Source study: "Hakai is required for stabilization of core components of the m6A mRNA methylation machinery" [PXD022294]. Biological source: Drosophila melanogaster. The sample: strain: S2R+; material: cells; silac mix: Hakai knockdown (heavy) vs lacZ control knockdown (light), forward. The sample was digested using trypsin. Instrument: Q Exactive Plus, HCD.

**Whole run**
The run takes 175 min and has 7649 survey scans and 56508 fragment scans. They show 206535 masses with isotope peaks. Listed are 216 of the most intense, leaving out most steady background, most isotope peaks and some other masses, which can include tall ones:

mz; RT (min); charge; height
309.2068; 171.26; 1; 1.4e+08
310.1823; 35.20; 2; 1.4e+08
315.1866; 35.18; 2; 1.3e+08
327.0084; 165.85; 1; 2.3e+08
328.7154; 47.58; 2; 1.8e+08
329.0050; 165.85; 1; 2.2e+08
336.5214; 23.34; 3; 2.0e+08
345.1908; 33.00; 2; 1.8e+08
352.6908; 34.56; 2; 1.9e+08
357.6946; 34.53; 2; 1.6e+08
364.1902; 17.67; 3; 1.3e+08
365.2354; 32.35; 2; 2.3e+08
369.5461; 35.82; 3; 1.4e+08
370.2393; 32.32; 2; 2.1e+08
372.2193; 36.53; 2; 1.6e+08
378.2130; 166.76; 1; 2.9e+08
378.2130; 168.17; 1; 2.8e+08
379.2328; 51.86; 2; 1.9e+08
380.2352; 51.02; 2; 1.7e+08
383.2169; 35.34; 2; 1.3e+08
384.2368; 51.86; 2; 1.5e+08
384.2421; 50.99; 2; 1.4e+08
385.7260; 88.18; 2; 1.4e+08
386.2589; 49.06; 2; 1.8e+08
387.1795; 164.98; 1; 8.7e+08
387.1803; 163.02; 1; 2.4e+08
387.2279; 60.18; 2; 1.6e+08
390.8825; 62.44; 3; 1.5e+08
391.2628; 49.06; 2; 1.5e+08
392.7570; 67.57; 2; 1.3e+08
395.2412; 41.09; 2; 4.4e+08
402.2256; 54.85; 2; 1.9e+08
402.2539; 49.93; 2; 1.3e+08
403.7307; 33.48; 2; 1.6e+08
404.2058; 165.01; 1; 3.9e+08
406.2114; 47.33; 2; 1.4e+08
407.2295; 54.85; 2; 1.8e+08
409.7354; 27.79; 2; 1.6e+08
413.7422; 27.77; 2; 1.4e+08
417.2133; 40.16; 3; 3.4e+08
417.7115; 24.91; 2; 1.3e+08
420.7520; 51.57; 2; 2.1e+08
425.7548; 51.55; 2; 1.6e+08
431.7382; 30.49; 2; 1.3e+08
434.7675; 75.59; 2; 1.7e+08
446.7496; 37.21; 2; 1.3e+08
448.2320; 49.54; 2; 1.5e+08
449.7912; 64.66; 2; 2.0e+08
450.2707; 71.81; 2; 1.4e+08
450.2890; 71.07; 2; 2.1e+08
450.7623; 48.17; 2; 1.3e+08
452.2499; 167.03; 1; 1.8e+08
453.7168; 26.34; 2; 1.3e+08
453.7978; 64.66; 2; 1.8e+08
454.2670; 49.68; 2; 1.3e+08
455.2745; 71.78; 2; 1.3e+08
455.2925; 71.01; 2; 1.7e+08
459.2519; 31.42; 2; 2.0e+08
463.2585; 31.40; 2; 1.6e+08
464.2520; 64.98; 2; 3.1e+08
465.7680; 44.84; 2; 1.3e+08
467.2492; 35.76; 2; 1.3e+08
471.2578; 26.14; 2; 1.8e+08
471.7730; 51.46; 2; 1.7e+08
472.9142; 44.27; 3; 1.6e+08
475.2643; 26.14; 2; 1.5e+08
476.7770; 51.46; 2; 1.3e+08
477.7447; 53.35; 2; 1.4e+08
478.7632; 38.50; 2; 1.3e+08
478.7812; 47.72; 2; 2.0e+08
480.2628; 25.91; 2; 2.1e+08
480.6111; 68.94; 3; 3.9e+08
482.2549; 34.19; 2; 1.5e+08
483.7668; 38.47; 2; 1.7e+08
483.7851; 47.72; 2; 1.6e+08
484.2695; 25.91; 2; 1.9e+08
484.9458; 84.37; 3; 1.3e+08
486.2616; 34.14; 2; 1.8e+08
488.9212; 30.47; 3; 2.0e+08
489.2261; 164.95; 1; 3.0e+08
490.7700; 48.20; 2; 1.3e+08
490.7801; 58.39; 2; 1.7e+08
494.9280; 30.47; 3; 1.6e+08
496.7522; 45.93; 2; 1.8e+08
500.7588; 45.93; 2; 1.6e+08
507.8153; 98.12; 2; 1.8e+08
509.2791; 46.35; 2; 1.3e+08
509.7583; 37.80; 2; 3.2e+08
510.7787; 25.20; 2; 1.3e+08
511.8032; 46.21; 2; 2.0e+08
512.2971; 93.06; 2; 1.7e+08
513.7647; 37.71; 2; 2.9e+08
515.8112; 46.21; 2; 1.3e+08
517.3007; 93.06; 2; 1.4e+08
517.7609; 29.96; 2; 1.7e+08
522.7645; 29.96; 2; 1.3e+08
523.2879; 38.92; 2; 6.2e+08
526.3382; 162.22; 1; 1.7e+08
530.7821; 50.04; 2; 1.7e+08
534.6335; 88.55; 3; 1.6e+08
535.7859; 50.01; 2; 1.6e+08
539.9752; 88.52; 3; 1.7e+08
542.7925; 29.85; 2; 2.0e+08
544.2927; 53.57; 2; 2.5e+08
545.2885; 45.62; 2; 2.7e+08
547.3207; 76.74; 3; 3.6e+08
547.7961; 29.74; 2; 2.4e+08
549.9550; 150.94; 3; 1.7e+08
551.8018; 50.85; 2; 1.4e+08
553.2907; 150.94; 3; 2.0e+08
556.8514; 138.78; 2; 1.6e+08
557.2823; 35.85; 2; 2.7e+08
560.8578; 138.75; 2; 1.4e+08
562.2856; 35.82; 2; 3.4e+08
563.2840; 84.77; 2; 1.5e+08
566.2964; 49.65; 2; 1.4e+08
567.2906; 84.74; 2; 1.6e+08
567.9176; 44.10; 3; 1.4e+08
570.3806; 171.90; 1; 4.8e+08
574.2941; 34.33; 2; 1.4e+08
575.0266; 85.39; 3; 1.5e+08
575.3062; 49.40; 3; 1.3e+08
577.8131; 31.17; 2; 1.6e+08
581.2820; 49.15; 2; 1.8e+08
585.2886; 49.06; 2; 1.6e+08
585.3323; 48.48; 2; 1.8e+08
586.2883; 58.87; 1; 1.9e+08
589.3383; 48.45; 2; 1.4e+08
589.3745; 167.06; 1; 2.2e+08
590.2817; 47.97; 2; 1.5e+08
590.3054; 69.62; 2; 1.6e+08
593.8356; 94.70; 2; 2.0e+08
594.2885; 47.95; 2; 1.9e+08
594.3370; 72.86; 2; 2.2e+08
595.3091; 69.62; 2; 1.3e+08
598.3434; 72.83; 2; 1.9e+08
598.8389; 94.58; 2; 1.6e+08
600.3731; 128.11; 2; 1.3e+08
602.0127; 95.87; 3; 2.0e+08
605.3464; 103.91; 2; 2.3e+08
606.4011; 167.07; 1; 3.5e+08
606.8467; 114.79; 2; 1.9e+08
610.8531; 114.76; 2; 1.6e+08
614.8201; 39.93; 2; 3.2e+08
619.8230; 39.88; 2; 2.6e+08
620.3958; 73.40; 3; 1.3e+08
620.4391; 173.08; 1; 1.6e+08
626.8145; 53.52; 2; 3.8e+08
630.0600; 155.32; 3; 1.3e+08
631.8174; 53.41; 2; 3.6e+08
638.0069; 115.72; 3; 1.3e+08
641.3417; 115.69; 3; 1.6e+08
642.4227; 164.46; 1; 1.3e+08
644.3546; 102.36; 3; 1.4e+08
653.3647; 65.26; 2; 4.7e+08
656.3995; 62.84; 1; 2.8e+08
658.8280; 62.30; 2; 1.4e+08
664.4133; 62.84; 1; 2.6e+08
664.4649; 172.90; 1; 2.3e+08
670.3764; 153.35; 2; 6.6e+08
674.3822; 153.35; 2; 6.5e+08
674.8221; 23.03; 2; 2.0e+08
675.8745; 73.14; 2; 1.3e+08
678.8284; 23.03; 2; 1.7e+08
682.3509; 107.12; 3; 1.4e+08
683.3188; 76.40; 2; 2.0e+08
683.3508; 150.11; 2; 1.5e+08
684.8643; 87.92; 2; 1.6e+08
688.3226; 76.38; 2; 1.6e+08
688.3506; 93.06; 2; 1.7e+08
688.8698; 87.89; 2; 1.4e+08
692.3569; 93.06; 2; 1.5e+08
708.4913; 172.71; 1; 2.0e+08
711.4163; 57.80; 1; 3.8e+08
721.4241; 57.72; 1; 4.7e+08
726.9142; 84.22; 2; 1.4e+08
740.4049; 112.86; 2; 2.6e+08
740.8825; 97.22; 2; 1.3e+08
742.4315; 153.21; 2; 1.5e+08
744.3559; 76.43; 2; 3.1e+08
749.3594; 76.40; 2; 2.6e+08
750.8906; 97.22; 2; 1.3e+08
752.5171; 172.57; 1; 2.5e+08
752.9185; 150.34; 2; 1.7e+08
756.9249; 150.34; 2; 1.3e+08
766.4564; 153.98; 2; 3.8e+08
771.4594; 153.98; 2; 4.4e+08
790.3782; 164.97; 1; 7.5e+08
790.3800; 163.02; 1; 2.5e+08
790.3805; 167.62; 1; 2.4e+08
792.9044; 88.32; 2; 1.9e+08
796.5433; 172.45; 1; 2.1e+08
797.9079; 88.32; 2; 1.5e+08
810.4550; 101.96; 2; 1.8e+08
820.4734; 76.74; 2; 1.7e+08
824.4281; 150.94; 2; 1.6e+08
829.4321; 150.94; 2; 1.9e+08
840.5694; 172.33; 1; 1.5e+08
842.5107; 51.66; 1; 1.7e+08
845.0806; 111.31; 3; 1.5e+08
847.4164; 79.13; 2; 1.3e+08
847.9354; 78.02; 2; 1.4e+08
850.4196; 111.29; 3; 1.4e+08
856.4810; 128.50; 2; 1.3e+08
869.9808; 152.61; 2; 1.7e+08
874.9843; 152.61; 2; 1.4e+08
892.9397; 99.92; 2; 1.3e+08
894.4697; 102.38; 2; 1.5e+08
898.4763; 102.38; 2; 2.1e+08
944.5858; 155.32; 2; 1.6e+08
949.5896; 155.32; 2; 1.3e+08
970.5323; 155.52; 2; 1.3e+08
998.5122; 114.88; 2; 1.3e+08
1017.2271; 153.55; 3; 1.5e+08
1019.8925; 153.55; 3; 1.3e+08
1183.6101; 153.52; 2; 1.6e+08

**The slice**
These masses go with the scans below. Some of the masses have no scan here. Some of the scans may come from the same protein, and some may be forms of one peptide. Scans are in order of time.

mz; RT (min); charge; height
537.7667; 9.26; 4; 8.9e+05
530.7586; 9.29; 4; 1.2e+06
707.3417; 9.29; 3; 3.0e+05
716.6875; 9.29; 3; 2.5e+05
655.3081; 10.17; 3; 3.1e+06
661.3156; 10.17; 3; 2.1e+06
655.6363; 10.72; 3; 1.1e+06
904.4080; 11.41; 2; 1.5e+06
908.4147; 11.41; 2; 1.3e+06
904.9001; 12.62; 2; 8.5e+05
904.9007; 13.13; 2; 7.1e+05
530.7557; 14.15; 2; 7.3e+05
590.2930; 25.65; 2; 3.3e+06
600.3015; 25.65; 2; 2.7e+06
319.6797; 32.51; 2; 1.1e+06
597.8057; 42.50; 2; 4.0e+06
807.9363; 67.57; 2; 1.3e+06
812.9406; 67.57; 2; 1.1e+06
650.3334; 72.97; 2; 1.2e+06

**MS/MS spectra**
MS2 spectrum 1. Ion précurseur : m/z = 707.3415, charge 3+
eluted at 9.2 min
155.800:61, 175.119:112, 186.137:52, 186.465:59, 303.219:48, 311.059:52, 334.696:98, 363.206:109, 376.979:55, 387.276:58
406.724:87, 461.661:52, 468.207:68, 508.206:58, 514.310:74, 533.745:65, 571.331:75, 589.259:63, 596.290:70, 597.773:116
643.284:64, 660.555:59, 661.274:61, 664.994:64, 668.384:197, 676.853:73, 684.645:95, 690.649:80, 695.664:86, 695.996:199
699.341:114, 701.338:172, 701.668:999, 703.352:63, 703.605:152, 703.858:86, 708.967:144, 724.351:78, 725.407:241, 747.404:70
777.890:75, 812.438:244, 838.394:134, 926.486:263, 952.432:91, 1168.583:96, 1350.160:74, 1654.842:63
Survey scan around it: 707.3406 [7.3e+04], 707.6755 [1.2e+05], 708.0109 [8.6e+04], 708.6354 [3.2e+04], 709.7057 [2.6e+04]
Candidate: RGPGNNQNNNQNSGPGPNKR [very high]
From: LD07162p (vig, Q9V426)
Assignments:
175.12: y1 +R
514.31: y4 +PNK
571.33: y5 +G
668.38: y6 +P
334.70: y6^2
725.41: y7 +G
363.21: y7^2
812.44: y8 +S
406.72: y8^2
926.49: y9 +N
1168.58: y11 +NQ
596.29: b6
724.35: b7 +Q
838.39: b8 +N
952.43: b9 +N
533.75: b10^2 +N
597.77: b11^2 +Q
468.21: b9-NH3^2
589.26: b11-NH3^2
186.14: a2
701.34: parent-H2O^3
701.67: parent-NH3^3

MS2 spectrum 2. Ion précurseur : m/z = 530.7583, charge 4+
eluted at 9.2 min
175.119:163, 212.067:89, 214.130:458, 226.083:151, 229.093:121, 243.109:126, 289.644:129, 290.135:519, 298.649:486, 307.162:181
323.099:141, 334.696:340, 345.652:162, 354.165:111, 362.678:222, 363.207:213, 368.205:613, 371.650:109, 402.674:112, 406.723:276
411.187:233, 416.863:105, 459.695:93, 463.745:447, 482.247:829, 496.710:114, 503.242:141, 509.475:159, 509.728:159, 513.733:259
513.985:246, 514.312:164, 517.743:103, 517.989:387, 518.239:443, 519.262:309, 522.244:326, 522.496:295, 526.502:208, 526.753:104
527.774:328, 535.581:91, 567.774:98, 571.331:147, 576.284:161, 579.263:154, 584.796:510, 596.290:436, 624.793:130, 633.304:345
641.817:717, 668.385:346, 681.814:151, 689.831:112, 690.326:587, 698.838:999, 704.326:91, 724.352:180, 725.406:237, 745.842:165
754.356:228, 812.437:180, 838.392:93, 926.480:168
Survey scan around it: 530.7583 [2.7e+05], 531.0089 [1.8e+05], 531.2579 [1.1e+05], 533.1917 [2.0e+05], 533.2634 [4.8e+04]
The same neutral mass as scan 1, in a different charge state and at about the same time. The peaks in common include that scan's y5, y6, y6^2, y7, y7^2, y8, y8^2 and y9.
Candidate: RGPGNNQNNNQNSGPGPNKR [very high]
From: LD07162p (vig, Q9V426)
Assignments:
175.12: y1 +R
514.31: y4 +PNK
571.33: y5 +G
668.39: y6 +P
334.70: y6^2
725.41: y7 +G
363.21: y7^2
812.44: y8 +S
406.72: y8^2
926.48: y9 +N
463.75: y9^2
527.77: y10^2 +Q
584.80: y11^2 +N
641.82: y12^2 +N
698.84: y13^2 +N
214.13: b2 +RG
368.21: b4 +PG
482.25: b5 +N
596.29: b6 +N
298.65: b6^2
724.35: b7 +Q
362.68: b7^2
838.39: b8 +N
519.26: y10-NH3^2
576.28: y11-NH3^2
633.30: y12-NH3^2
689.83: y13-H2O^2
690.33: y13-NH3^2
754.36: y14-NH3^2
579.26: b6-NH3
289.64: b6-H2O^2
290.14: b6-NH3^2
354.17: b7-NH3^2
411.19: b8-NH3^2
526.50: parent-NH3^4
229.09: internal NN
243.11: internal NQ
526.75: parent-NH3^4 13C

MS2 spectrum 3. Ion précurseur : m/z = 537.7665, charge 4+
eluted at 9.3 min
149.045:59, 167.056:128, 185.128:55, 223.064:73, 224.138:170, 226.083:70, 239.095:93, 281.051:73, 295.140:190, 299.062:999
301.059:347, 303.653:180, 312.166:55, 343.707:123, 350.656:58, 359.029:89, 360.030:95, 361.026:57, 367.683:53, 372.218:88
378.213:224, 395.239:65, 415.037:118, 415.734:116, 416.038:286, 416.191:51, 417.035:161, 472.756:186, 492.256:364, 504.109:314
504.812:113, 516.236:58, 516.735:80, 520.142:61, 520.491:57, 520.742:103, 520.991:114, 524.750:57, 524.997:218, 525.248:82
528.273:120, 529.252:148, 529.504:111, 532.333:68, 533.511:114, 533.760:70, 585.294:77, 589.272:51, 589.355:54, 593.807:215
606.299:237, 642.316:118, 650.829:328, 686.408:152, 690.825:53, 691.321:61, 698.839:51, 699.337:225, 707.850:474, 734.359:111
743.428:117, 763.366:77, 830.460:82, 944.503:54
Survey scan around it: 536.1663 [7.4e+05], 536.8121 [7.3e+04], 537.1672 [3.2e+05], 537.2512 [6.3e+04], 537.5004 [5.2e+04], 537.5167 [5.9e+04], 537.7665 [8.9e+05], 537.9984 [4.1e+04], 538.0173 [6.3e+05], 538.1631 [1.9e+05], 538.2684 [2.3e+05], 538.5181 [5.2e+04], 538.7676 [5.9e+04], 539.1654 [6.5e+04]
Candidate: R(+10)GPGNNQNNNQNSGPGPNK(+8)R(+10) [very high]
From: LD07162p (vig, Q9V426)
Assignments:
185.13: y1 +R(+10)
532.33: y4 +PNK(+8)
589.36: y5 +G
686.41: y6 +P
343.71: y6^2
743.43: y7 +G
372.22: y7^2
830.46: y8 +S
415.73: y8^2
944.50: y9 +N
472.76: y9^2
593.81: y11^2 +NQ
650.83: y12^2 +N
707.85: y13^2 +N
224.14: b2 +R(+10)G
378.21: b4 +PG
492.26: b5 +N
606.30: b6 +N
303.65: b6^2
734.36: b7 +Q
367.68: b7^2
528.27: y10-NH3^2
585.29: y11-NH3^2
698.84: y13-H2O^2
699.34: y13-NH3^2
763.37: y14-NH3^2
589.27: b6-NH3
295.14: b6-NH3^2
416.19: b8-NH3^2
533.51: parent-NH3^4
533.76: parent-NH3^4 13C

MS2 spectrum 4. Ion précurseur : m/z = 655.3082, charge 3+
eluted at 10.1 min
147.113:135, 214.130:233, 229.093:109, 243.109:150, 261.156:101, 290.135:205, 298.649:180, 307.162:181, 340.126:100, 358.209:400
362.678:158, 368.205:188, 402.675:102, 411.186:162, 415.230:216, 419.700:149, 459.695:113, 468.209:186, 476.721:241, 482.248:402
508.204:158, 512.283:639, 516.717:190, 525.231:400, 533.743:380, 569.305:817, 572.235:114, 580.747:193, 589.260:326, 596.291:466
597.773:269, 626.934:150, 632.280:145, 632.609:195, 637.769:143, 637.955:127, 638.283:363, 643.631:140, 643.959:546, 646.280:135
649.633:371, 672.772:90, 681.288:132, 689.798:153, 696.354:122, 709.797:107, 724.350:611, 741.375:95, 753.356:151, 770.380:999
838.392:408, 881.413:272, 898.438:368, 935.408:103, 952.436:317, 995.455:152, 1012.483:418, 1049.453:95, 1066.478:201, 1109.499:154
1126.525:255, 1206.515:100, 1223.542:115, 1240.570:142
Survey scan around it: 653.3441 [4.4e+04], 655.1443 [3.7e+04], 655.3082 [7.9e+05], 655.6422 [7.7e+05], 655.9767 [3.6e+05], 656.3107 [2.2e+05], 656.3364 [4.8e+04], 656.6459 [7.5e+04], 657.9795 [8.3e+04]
Against scan 1, this peptide measures about 156.10 Da lighter. Recurring here: scan 1's b6, b7, b8, b9, b10^2 and b11^2. Shifted by that mass: that scan's y4 to 358.21 (y3 here), y5 to 415.23 (y4 here), y6 to 512.28 (y5 here), y7 to 569.31 (y6 here), y9 to 770.38 (y8 here).
Candidate: RGPGNNQNNNQNSGPGPNK [very high]
From: LD07162p (vig, Q9V426)
Assignments:
147.11: y1 +K
261.16: y2 +N
358.21: y3 +P
415.23: y4 +G
512.28: y5 +P
569.31: y6 +G
770.38: y8 +NS
898.44: y9 +Q
1012.48: y10 +N
1126.53: y11 +N
1240.57: y12 +N
214.13: b2 +RG
368.21: b4 +PG
482.25: b5 +N
596.29: b6 +N
298.65: b6^2
724.35: b7 +Q
362.68: b7^2
838.39: b8 +N
419.70: b8^2
952.44: b9 +N
476.72: b9^2
1066.48: b10 +N
533.74: b10^2
597.77: b11^2 +Q
753.36: y8-NH3
881.41: y9-NH3
995.46: y10-NH3
1109.50: y11-NH3
1223.54: y12-NH3
290.14: b6-NH3^2
411.19: b8-NH3^2
935.41: b9-NH3
468.21: b9-NH3^2
1049.45: b10-NH3
525.23: b10-NH3^2
589.26: b11-NH3^2
646.28: b12-NH3^2
689.80: b13-NH3^2
696.35: a7
649.63: parent-NH3^3
229.09: internal NN
243.11: internal NQ

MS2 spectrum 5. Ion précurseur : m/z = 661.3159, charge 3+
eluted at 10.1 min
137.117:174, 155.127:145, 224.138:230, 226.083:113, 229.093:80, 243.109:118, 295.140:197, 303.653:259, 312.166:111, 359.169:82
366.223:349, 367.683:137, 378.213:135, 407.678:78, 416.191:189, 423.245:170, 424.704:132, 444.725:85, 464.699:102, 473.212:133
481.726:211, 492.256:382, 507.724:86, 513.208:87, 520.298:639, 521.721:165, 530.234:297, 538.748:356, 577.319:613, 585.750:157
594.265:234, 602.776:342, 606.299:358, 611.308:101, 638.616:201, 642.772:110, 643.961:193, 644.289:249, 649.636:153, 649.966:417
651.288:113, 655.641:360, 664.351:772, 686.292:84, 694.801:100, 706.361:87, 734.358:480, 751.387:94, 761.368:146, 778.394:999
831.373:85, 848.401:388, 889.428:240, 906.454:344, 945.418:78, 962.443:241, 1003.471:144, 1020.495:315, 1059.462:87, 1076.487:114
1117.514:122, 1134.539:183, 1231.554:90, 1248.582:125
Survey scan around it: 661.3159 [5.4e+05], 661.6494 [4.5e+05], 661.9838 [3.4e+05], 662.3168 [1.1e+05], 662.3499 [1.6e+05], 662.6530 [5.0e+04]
Against scan 3, the neutral mass is about 166.11 Da lighter. The peaks in common include scan 3's b2, b4, b5, b6, b6^2, b7 and b7^2. Moved by the same mass: scan 3's y4 to 366.22 (y3 here), y5 to 423.25 (y4 here), y6 to 520.30 (y5 here), y7 to 577.32 (y6 here), y8 to 664.35 (y7 here).
Candidate: R(+10)GPGNNQNNNQNSGPGPNK(+8) [very high]
From: LD07162p (vig, Q9V426)
Assignments:
155.13: y1 +K(+8)
366.22: y3 +PN
423.25: y4 +G
520.30: y5 +P
577.32: y6 +G
664.35: y7 +S
778.39: y8 +N
906.45: y9 +Q
1020.50: y10 +N
1134.54: y11 +N
1248.58: y12 +N
831.37: y16^2
224.14: b2 +R(+10)G
378.21: b4 +PG
492.26: b5 +N
606.30: b6 +N
303.65: b6^2
734.36: b7 +Q
367.68: b7^2
848.40: b8 +N
424.70: b8^2
962.44: b9 +N
481.73: b9^2
1076.49: b10 +N
538.75: b10^2
602.78: b11^2 +Q
137.12: y1-H2O
761.37: y8-NH3
889.43: y9-NH3
444.73: y9-H2O^2
1003.47: y10-NH3
1117.51: y11-NH3
1231.55: y12-NH3
295.14: b6-NH3^2
359.17: b7-NH3^2
416.19: b8-NH3^2
945.42: b9-NH3
473.21: b9-NH3^2
1059.46: b10-NH3
530.23: b10-NH3^2
594.27: b11-NH3^2
651.29: b12-NH3^2
694.80: b13-NH3^2
706.36: a7
655.64: parent-NH3^3
229.09: internal NN
243.11: internal NQ

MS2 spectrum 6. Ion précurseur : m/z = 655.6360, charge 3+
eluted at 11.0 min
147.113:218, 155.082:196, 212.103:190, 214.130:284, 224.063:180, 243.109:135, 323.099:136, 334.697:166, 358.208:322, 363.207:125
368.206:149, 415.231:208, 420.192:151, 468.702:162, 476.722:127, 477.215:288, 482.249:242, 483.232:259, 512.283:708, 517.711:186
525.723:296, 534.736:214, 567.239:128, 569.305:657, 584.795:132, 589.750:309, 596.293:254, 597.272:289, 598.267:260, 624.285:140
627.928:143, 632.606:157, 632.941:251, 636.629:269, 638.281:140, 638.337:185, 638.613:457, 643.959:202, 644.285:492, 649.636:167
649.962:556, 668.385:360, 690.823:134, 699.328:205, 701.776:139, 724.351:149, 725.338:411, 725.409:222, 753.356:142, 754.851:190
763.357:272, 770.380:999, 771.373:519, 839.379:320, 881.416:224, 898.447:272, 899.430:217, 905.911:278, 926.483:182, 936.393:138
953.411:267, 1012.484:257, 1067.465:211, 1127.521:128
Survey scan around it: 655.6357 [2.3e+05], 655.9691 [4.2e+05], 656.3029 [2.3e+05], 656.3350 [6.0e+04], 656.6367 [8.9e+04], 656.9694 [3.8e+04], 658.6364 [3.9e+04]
Candidate: RGPGNNQ(deam)NNNQNSGPGPNK [low]; or RGPGN(deam)NQNNNQNSGPGPNK [very low]; or RGPGNN(deam)QNNNQNSGPGPNK [very low]; or RGPGNNQN(deam)NNQNSGPGPNK [very low]
The peaks do not settle the modification site.
From: LD07162p (vig, Q9V426)
Assignments, assuming the first:
147.11: y1 +K
358.21: y3 +PN
415.23: y4 +G
512.28: y5 +P
569.31: y6 +G
770.38: y8 +NS
898.45: y9 +Q
1012.48: y10 +N
214.13: b2 +RG
368.21: b4 +PG
482.25: b5 +N
596.29: b6 +N
725.34: b7 +Q(deam)
839.38: b8 +N
420.19: b8^2
477.22: b9^2 +N
1067.47: b10 +N
598.27: b11^2 +Q
753.36: y8-NH3
881.42: y9-NH3
936.39: b9-NH3
468.70: b9-NH3^2
525.72: b10-NH3^2
589.75: b11-NH3^2
649.64: parent-H2O^3
649.96: parent-NH3^3
155.08: internal GP
212.10: internal PN
243.11: internal NQ

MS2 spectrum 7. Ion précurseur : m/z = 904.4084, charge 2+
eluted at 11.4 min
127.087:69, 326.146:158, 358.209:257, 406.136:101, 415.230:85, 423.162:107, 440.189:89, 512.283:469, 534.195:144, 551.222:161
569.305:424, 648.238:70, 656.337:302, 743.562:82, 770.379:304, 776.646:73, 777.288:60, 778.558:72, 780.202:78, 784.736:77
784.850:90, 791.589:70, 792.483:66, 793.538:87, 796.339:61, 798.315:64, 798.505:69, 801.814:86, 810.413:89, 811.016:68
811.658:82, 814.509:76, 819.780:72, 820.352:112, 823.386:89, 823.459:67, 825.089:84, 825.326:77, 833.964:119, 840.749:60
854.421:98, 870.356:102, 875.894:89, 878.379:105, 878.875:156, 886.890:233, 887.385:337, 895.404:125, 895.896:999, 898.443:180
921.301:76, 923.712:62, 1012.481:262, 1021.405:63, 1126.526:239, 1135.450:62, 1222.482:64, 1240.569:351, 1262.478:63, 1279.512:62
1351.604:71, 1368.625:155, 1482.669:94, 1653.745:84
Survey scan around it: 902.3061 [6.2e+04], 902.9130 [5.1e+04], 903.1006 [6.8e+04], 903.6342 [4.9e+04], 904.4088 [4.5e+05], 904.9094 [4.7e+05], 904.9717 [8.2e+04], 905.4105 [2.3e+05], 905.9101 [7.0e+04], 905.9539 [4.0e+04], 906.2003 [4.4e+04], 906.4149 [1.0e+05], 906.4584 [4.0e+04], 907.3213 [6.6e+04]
Against scan 4, the neutral mass is about 156.10 Da lighter. Shared peaks include that scan's y4, y5, y6, y8, y9, y10, y11 and y12. Shifted by that mass: scan 4's b5 to 326.15 (b4 here), b6 to 440.19 (b5 here), b9 to 796.34 (b8 here).
Candidate: GPGNNQNNNQNSGPGPNK [very high]
From: LD07162p (vig, Q9V426)
Assignments:
358.21: y3 +PNK
415.23: y4 +G
512.28: y5 +P
569.31: y6 +G
656.34: y7 +S
770.38: y8 +N
898.44: y9 +Q
1012.48: y10 +N
1126.53: y11 +N
1240.57: y12 +N
1368.63: y13 +Q
1482.67: y14 +N
1653.75: y16 +GN
875.89: y17^2 +P
326.15: b4
440.19: b5 +N
796.34: b8 +QNN
1351.60: y13-NH3
423.16: b5-NH3
551.22: b6-NH3
1021.41: b10-NH3
1135.45: b11-NH3
1222.48: b12-NH3
1279.51: b13-NH3
127.09: a2
895.40: parent-H2O^2
895.90: parent-NH3^2

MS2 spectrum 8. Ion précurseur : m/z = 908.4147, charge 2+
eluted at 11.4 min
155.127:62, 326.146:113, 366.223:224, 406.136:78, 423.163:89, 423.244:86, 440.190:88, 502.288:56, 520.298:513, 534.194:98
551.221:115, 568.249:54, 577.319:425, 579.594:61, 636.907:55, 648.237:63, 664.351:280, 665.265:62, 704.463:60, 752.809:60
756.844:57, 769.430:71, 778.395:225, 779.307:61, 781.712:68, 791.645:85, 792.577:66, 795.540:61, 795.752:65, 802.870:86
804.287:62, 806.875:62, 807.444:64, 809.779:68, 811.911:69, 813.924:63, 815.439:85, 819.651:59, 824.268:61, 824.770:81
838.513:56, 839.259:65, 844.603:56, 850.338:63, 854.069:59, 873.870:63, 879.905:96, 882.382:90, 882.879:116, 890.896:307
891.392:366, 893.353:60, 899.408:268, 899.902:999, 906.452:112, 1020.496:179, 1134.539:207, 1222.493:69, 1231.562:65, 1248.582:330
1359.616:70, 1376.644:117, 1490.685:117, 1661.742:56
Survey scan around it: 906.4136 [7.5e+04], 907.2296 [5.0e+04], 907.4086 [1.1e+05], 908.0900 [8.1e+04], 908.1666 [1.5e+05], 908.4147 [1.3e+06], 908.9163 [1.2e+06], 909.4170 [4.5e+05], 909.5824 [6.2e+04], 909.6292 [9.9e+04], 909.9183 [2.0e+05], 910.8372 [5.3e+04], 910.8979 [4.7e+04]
Relative to scan 7, this peptide measures about 8.01 Da heavier. Recurring here: that scan's b4 and b5. Shifted by that mass: scan 7's y3 to 366.22, y4 to 423.24, y5 to 520.30, y6 to 577.32, y7 to 664.35.
Candidate: GPGNNQNNNQNSGPGPNK(+8) [very high]
From: LD07162p (vig, Q9V426)
Assignments:
155.13: y1 +K(+8)
366.22: y3 +PN
423.24: y4 +G
520.30: y5 +P
577.32: y6 +G
664.35: y7 +S
778.40: y8 +N
906.45: y9 +Q
1020.50: y10 +N
1134.54: y11 +N
1248.58: y12 +N
1376.64: y13 +Q
1490.69: y14 +N
802.87: y15^2 +N
1661.74: y16 +G
879.91: y17^2 +P
326.15: b4
440.19: b5 +N
568.25: b6 +Q
1231.56: y12-NH3
1359.62: y13-NH3
423.16: b5-NH3
551.22: b6-NH3
665.27: b7-NH3
779.31: b8-NH3
893.35: b9-NH3
1222.49: b12-NH3
899.41: parent-H2O^2
899.90: parent-NH3^2

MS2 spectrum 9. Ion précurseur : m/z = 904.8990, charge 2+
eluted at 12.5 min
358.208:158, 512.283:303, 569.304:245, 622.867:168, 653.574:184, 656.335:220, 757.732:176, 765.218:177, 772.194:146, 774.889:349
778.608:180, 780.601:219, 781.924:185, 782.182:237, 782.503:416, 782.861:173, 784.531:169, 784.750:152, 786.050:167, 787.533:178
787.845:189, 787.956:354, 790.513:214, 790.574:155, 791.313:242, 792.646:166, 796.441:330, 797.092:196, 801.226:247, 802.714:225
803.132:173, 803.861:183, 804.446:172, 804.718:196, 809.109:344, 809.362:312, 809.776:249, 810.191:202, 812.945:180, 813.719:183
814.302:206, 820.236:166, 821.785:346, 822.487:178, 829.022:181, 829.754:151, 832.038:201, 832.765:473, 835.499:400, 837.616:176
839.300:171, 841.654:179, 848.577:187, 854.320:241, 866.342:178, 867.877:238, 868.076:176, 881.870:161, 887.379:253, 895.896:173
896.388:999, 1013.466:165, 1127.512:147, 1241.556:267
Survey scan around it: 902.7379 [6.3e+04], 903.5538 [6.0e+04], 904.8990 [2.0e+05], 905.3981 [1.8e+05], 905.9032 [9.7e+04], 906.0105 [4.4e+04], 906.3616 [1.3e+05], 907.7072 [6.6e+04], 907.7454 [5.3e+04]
Candidate: GPGNNQNNNQ(deam)NSGPGPNK [very low]; or GPGNNQNNN(deam)QNSGPGPNK [very low]; or GPGNNQNNNQN(deam)SGPGPNK [very low]
The peaks do not settle the modification site.
From: LD07162p (vig, Q9V426)
Assignments, assuming the first:
358.21: y3 +PNK
512.28: y5 +PG
569.30: y6 +G
656.34: y7 +S
1013.47: y10 +NQ(deam)N
1127.51: y11 +N
1241.56: y12 +N
867.88: y17-NH3^2
895.90: parent-H2O^2
896.39: parent-NH3^2

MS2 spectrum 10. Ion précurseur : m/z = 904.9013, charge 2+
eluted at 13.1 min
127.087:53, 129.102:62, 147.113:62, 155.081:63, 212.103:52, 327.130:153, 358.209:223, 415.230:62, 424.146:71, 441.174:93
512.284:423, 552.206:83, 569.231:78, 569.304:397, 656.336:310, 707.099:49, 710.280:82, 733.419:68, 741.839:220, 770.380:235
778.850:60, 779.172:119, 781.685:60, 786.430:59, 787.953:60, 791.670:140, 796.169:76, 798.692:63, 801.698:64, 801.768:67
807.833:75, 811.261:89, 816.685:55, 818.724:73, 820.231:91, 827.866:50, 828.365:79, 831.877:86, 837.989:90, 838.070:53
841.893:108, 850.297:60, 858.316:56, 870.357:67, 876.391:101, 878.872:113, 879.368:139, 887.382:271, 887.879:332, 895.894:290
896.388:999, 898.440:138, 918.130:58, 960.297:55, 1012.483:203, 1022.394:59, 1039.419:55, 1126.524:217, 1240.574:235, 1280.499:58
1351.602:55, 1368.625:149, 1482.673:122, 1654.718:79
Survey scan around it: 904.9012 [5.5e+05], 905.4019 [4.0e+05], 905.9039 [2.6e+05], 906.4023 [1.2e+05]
Compared with scan 7, this peptide measures about 0.99 Da heavier. The peaks in common include that scan's y7, y8, y9, y10, y11, y12, y13 and y14. Moved by the same mass, divided by the ion's charge: that scan's b4 to 327.13, b5 to 441.17, y16 to 1654.72, y17^2 to 876.39.
Candidate: GPGN(deam)NQNNNQNSGPGPNK [very high]
From: LD07162p (vig, Q9V426)
Assignments:
147.11: y1 +K
358.21: y3 +PN
415.23: y4 +G
512.28: y5 +P
569.30: y6 +G
656.34: y7 +S
770.38: y8 +N
898.44: y9 +Q
1012.48: y10 +N
1126.52: y11 +N
1240.57: y12 +N
1368.63: y13 +Q
1482.67: y14 +N
741.84: y14^2
1654.72: y16 +GN(deam)
827.87: y16^2
876.39: y17^2 +P
155.08: b2 +GP
212.10: b3 +G
327.13: b4 +N(deam)
441.17: b5 +N
569.23: b6 +Q
1039.42: b10
129.10: y1-H2O
1351.60: y13-NH3
424.15: b5-NH3
552.21: b6-NH3
1022.39: b10-NH3
1280.50: b13-NH3
127.09: a2
895.89: parent-H2O^2
896.39: parent-NH3^2
828.37: y16^2 13C

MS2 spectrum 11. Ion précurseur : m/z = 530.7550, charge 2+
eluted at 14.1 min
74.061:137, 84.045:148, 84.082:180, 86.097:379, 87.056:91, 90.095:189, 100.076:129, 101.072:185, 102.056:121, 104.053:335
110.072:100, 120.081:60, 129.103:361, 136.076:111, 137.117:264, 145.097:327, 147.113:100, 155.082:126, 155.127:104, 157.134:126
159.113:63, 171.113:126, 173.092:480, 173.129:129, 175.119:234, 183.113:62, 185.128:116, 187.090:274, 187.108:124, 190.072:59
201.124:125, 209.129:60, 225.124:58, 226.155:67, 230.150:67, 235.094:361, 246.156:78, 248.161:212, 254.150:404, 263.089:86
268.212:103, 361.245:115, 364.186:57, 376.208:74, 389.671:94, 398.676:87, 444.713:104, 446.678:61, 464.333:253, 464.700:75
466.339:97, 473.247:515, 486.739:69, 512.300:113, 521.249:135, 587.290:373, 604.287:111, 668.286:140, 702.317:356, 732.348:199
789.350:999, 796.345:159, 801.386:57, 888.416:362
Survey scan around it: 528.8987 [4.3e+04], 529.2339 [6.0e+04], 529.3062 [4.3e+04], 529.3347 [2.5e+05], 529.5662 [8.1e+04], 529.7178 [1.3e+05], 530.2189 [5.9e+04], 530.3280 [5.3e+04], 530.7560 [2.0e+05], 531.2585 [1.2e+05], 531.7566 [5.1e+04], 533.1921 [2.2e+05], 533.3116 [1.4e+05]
Candidate: ATVSDNPSNR [very high]
From: Protein Tube (tub, P22812)
Assignments:
175.12: y1 +R
473.25: y4 +PSN
587.29: y5 +N
702.32: y6 +D
789.35: y7 +S
888.42: y8 +V
444.71: y8^2
173.09: b2 +AT
155.08: b2-H2O
254.15: b3-H2O
668.29: b7-NH3
145.10: a2
74.06: imm(T)
87.06: imm(N)

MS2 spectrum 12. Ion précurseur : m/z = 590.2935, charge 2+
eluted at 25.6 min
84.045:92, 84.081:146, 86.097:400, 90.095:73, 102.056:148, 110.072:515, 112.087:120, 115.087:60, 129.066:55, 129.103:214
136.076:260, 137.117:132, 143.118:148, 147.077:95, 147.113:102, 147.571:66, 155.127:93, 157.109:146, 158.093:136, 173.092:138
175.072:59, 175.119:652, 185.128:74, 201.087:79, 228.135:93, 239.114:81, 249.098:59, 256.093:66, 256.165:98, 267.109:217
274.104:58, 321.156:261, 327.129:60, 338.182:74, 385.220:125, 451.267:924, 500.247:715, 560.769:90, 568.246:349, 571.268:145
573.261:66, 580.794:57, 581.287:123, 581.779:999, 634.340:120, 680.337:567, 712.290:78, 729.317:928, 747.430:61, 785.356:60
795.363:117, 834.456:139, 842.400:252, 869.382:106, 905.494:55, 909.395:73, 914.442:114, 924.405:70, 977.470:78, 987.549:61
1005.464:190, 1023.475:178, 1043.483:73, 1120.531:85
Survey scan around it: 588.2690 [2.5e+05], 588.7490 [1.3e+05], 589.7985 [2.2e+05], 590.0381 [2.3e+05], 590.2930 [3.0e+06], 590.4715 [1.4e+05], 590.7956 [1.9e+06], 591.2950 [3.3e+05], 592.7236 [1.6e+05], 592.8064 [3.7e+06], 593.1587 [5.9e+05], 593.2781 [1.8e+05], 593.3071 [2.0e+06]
Candidate: RVEDNDIYR [very high]
From: Protein Tube (tub, P22812)
Assignments:
175.12: y1 +R
338.18: y2 +Y
451.27: y3 +I
680.34: y5 +ND
795.36: y6 +D
924.41: y7 +E
1023.48: y8 +V
385.22: b3 +RVE
500.25: b4 +D
729.32: b6 +ND
842.40: b7 +I
1005.46: b8 +Y
157.11: y1-H2O
158.09: y1-NH3
321.16: y2-NH3
712.29: b6-NH3
977.47: a8
581.29: parent-H2O^2
581.78: parent-NH3^2
84.05: imm(E-H2O)
86.10: imm(L/I)
102.06: imm(E)
112.09: imm(R-NH3)
136.08: imm(Y)

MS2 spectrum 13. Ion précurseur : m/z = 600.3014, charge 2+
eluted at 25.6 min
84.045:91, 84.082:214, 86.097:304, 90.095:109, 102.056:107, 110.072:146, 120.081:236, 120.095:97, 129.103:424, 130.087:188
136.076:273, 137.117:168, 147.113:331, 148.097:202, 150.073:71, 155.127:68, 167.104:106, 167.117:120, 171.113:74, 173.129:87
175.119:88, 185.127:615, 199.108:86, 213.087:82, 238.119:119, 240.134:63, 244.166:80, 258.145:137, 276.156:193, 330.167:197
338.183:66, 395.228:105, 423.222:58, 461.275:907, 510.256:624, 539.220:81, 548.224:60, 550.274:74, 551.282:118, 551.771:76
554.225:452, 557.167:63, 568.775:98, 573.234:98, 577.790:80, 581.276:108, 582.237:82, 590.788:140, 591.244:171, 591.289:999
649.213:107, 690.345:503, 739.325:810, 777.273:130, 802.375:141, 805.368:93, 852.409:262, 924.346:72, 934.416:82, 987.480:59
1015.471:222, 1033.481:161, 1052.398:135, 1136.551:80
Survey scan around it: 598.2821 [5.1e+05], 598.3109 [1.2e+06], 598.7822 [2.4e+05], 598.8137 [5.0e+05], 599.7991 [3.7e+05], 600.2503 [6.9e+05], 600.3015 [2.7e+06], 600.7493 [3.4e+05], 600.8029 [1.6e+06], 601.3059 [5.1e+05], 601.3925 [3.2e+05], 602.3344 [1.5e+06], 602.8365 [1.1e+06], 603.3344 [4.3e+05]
Candidate: R(+10)VEDNDIYR(+10) [very high]
From: Protein Tube (tub, P22812)
Assignments:
185.13: y1 +R(+10)
461.28: y3 +IY
690.35: y5 +ND
805.37: y6 +D
934.42: y7 +E
1033.48: y8 +V
395.23: b3 +R(+10)VE
510.26: b4 +D
739.33: b6 +ND
852.41: b7 +I
1015.47: b8 +Y
167.12: y1-H2O
987.48: a8
84.05: imm(E-H2O)
86.10: imm(L/I)
102.06: imm(E)
136.08: imm(Y)

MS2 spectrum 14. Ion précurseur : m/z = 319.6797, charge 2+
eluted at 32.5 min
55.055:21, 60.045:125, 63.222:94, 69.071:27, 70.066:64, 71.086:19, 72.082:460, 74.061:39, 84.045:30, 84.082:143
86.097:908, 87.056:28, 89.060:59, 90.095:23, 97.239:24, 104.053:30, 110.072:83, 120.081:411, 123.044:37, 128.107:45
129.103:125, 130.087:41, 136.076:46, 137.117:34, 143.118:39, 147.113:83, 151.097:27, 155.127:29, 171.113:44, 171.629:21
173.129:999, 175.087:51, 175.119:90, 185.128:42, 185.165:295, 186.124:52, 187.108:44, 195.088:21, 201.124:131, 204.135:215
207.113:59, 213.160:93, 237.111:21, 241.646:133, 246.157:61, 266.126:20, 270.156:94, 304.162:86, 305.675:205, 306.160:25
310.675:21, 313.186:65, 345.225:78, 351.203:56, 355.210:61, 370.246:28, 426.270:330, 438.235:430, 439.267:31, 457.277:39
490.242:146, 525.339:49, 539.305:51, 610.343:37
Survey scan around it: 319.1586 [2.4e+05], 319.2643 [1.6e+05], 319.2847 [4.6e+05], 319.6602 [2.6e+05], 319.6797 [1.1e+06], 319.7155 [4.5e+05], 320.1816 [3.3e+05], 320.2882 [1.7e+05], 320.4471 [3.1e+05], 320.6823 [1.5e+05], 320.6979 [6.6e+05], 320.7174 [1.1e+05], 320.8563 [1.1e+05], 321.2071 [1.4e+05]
Candidate: unassigned

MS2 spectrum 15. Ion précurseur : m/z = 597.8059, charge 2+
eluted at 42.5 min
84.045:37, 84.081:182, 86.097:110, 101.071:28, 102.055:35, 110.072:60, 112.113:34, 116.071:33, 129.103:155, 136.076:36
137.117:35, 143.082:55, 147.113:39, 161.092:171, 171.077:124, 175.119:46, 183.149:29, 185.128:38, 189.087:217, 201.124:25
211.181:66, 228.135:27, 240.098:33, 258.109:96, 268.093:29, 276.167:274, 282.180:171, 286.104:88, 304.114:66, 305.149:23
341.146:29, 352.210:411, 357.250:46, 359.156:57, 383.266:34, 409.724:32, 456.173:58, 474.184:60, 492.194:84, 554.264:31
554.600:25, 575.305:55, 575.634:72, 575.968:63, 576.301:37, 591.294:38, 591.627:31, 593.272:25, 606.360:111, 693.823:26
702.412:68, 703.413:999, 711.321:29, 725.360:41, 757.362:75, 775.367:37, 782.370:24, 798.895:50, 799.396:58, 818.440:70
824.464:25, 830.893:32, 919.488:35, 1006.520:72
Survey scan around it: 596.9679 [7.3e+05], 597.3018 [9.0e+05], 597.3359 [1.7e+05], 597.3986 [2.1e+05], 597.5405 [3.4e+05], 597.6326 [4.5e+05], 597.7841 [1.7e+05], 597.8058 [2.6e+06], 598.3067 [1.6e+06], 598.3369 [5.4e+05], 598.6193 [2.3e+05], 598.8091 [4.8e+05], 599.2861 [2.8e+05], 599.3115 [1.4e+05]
Candidate: TSSTDPPNIPR(+10) [very high]
From: Protein Tube (tub, P22812)
Assignments:
185.13: y1 +R(+10)
282.18: y2 +P
606.36: y5 +PNI
703.41: y6 +P
352.21: y6^2
818.44: y7 +D
409.72: y7^2
919.49: y8 +T
1006.52: y9 +S
189.09: b2 +TS
492.19: b5 +STD
171.08: b2-H2O
258.11: b3-H2O
359.16: b4-H2O
474.18: b5-H2O
161.09: a2
228.14: internal NI
286.10: internal STD-H2O
304.11: internal STD
86.10: imm(L/I)

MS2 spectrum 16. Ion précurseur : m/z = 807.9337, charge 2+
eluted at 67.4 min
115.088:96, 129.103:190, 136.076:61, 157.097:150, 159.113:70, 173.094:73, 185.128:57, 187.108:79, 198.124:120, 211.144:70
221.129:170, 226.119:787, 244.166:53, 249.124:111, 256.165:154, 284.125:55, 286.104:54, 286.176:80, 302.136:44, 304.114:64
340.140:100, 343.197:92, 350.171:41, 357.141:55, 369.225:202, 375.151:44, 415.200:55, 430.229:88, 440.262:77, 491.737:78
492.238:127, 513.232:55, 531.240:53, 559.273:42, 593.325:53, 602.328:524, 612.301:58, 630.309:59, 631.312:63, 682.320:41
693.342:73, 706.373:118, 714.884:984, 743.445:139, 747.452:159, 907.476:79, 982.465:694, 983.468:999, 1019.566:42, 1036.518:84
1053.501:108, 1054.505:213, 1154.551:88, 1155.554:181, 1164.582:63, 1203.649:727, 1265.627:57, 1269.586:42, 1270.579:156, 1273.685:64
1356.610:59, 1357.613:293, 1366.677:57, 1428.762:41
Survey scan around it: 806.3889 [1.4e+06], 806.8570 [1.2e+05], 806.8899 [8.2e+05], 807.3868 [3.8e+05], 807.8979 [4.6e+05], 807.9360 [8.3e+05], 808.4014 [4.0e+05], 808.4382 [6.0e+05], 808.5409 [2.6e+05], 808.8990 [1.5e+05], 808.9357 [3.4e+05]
Candidate: SVPQPSGNTPPIAPPR [high]
From: Protein Tube (tub, P22812)
Assignments:
369.23: y3 +PPR
440.26: y4 +A
747.45: y7 +PPI
1019.57: y10 +GNT
1203.65: y12 +PS
602.33: y12^2
1428.76: y14 +PQ
714.88: y14^2
187.11: b2 +SV
593.33: y12-H2O^2
706.37: y14-NH3^2
159.11: a2
256.17: a3

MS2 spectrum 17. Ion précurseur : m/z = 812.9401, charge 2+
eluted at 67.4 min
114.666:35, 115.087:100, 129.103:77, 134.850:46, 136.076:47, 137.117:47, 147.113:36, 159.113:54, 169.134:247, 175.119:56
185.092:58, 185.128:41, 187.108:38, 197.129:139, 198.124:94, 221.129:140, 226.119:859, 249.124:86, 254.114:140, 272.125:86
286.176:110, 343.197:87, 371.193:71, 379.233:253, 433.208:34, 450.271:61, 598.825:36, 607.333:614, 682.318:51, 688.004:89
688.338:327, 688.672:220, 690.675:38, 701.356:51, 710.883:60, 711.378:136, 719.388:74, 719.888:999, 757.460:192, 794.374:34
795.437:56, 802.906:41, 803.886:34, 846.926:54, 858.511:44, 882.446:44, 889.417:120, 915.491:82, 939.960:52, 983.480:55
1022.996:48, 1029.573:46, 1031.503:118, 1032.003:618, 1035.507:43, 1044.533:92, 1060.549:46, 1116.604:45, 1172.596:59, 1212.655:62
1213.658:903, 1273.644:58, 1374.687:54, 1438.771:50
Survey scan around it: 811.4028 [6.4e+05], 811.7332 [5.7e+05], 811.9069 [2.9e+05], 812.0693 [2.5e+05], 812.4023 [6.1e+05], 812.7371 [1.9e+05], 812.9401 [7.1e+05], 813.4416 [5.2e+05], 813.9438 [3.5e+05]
Relative to scan 16, this peptide measures about 10.01 Da heavier. The peaks in common include scan 16's b2. Moved by the same mass: that scan's y3 to 379.23, y4 to 450.27, y7 to 757.46, y10 to 1029.57, y12 to 1213.66.
Candidate: SVPQPSGNTPPIAPPR(+10) [very high]
From: Protein Tube (tub, P22812)
Assignments:
185.13: y1 +R(+10)
379.23: y3 +PP
450.27: y4 +A
757.46: y7 +PPI
858.51: y8 +T
1029.57: y10 +GN
1116.60: y11 +S
1213.66: y12 +P
607.33: y12^2
1438.77: y14 +PQ
719.89: y14^2
187.11: b2 +SV
598.83: y12-NH3^2
710.88: y14-H2O^2
711.38: y14-NH3^2
159.11: a2
169.13: internal VP-CO
185.09: internal PS
197.13: internal VP
198.12: internal PQ-CO
226.12: internal PQ

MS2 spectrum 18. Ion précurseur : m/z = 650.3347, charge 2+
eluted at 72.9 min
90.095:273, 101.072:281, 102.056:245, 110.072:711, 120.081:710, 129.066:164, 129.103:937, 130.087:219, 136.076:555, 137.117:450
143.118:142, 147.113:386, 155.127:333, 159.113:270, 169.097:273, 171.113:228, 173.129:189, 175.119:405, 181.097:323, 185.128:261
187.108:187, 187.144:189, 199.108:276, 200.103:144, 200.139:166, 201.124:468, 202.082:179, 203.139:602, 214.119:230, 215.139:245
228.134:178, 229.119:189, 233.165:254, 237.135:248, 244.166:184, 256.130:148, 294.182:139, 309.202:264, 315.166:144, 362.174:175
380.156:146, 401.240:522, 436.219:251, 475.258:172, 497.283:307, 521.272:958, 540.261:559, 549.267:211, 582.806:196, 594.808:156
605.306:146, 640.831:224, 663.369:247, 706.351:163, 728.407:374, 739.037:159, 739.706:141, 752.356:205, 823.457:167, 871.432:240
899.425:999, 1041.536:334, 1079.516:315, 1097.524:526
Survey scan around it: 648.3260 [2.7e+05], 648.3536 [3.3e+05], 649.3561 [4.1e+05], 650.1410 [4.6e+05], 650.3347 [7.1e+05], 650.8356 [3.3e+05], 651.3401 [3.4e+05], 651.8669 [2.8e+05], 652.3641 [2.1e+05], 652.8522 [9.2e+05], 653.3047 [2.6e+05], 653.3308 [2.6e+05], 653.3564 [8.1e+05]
Candidate: VNDER(+10)QFPTLA [low]
From: LD07162p (vig, Q9V426), if the peptide is right
Assignments:
203.14: y2 +LA
401.24: y4 +PT
214.12: b2 +VN
752.36: b6
899.43: b7 +F
1097.52: b9 +PT
549.27: b9^2
185.13: y2-H2O
1079.52: b9-H2O
540.26: b9-H2O^2
871.43: a7
101.07: imm(Q)
102.06: imm(E)
120.08: imm(F)

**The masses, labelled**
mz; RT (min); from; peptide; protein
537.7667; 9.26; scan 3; R(+10)GPGNNQNNNQNSGPGPNK(+8)R(+10); vig
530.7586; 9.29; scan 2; RGPGNNQNNNQNSGPGPNKR; vig
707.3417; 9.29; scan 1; RGPGNNQNNNQNSGPGPNKR; vig
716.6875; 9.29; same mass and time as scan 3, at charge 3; R(+10)GPGNNQNNNQNSGPGPNK(+8)R(+10); vig
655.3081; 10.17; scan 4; RGPGNNQNNNQNSGPGPNK; vig
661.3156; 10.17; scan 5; R(+10)GPGNNQNNNQNSGPGPNK(+8); vig
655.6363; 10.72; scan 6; RGPGNNQ(deam)NNNQNSGPGPNK (site uncertain); vig
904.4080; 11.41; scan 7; GPGNNQNNNQNSGPGPNK; vig
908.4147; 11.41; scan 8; GPGNNQNNNQNSGPGPNK(+8); vig
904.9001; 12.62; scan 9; GPGNNQNNNQ(deam)NSGPGPNK (site uncertain); vig
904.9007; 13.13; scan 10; GPGN(deam)NQNNNQNSGPGPNK; vig
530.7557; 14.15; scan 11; ATVSDNPSNR; tub
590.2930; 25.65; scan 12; RVEDNDIYR; tub
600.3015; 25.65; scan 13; R(+10)VEDNDIYR(+10); tub
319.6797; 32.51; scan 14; not assigned; -
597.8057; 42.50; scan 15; TSSTDPPNIPR(+10); tub
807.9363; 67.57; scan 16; SVPQPSGNTPPIAPPR; tub
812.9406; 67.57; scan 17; SVPQPSGNTPPIAPPR(+10); tub
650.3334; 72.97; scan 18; VNDER(+10)QFPTLA (only a guess); vig, if the peptide is right

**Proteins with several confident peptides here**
- Scans 1, 2, 3, 4, 5, 6, 7, 8, 9 and 10: 3 peptides of LD07162p (vig, Q9V426). These scans cover residues 450-469 of its 490 residues. Scan 18 may belong here too.
- Scans 11, 12, 13, 15, 16 and 17: 4 peptides of Protein Tube (tub, P22812). These scans cover residues 35-43, 221-236 and 302-322 of its 462 residues.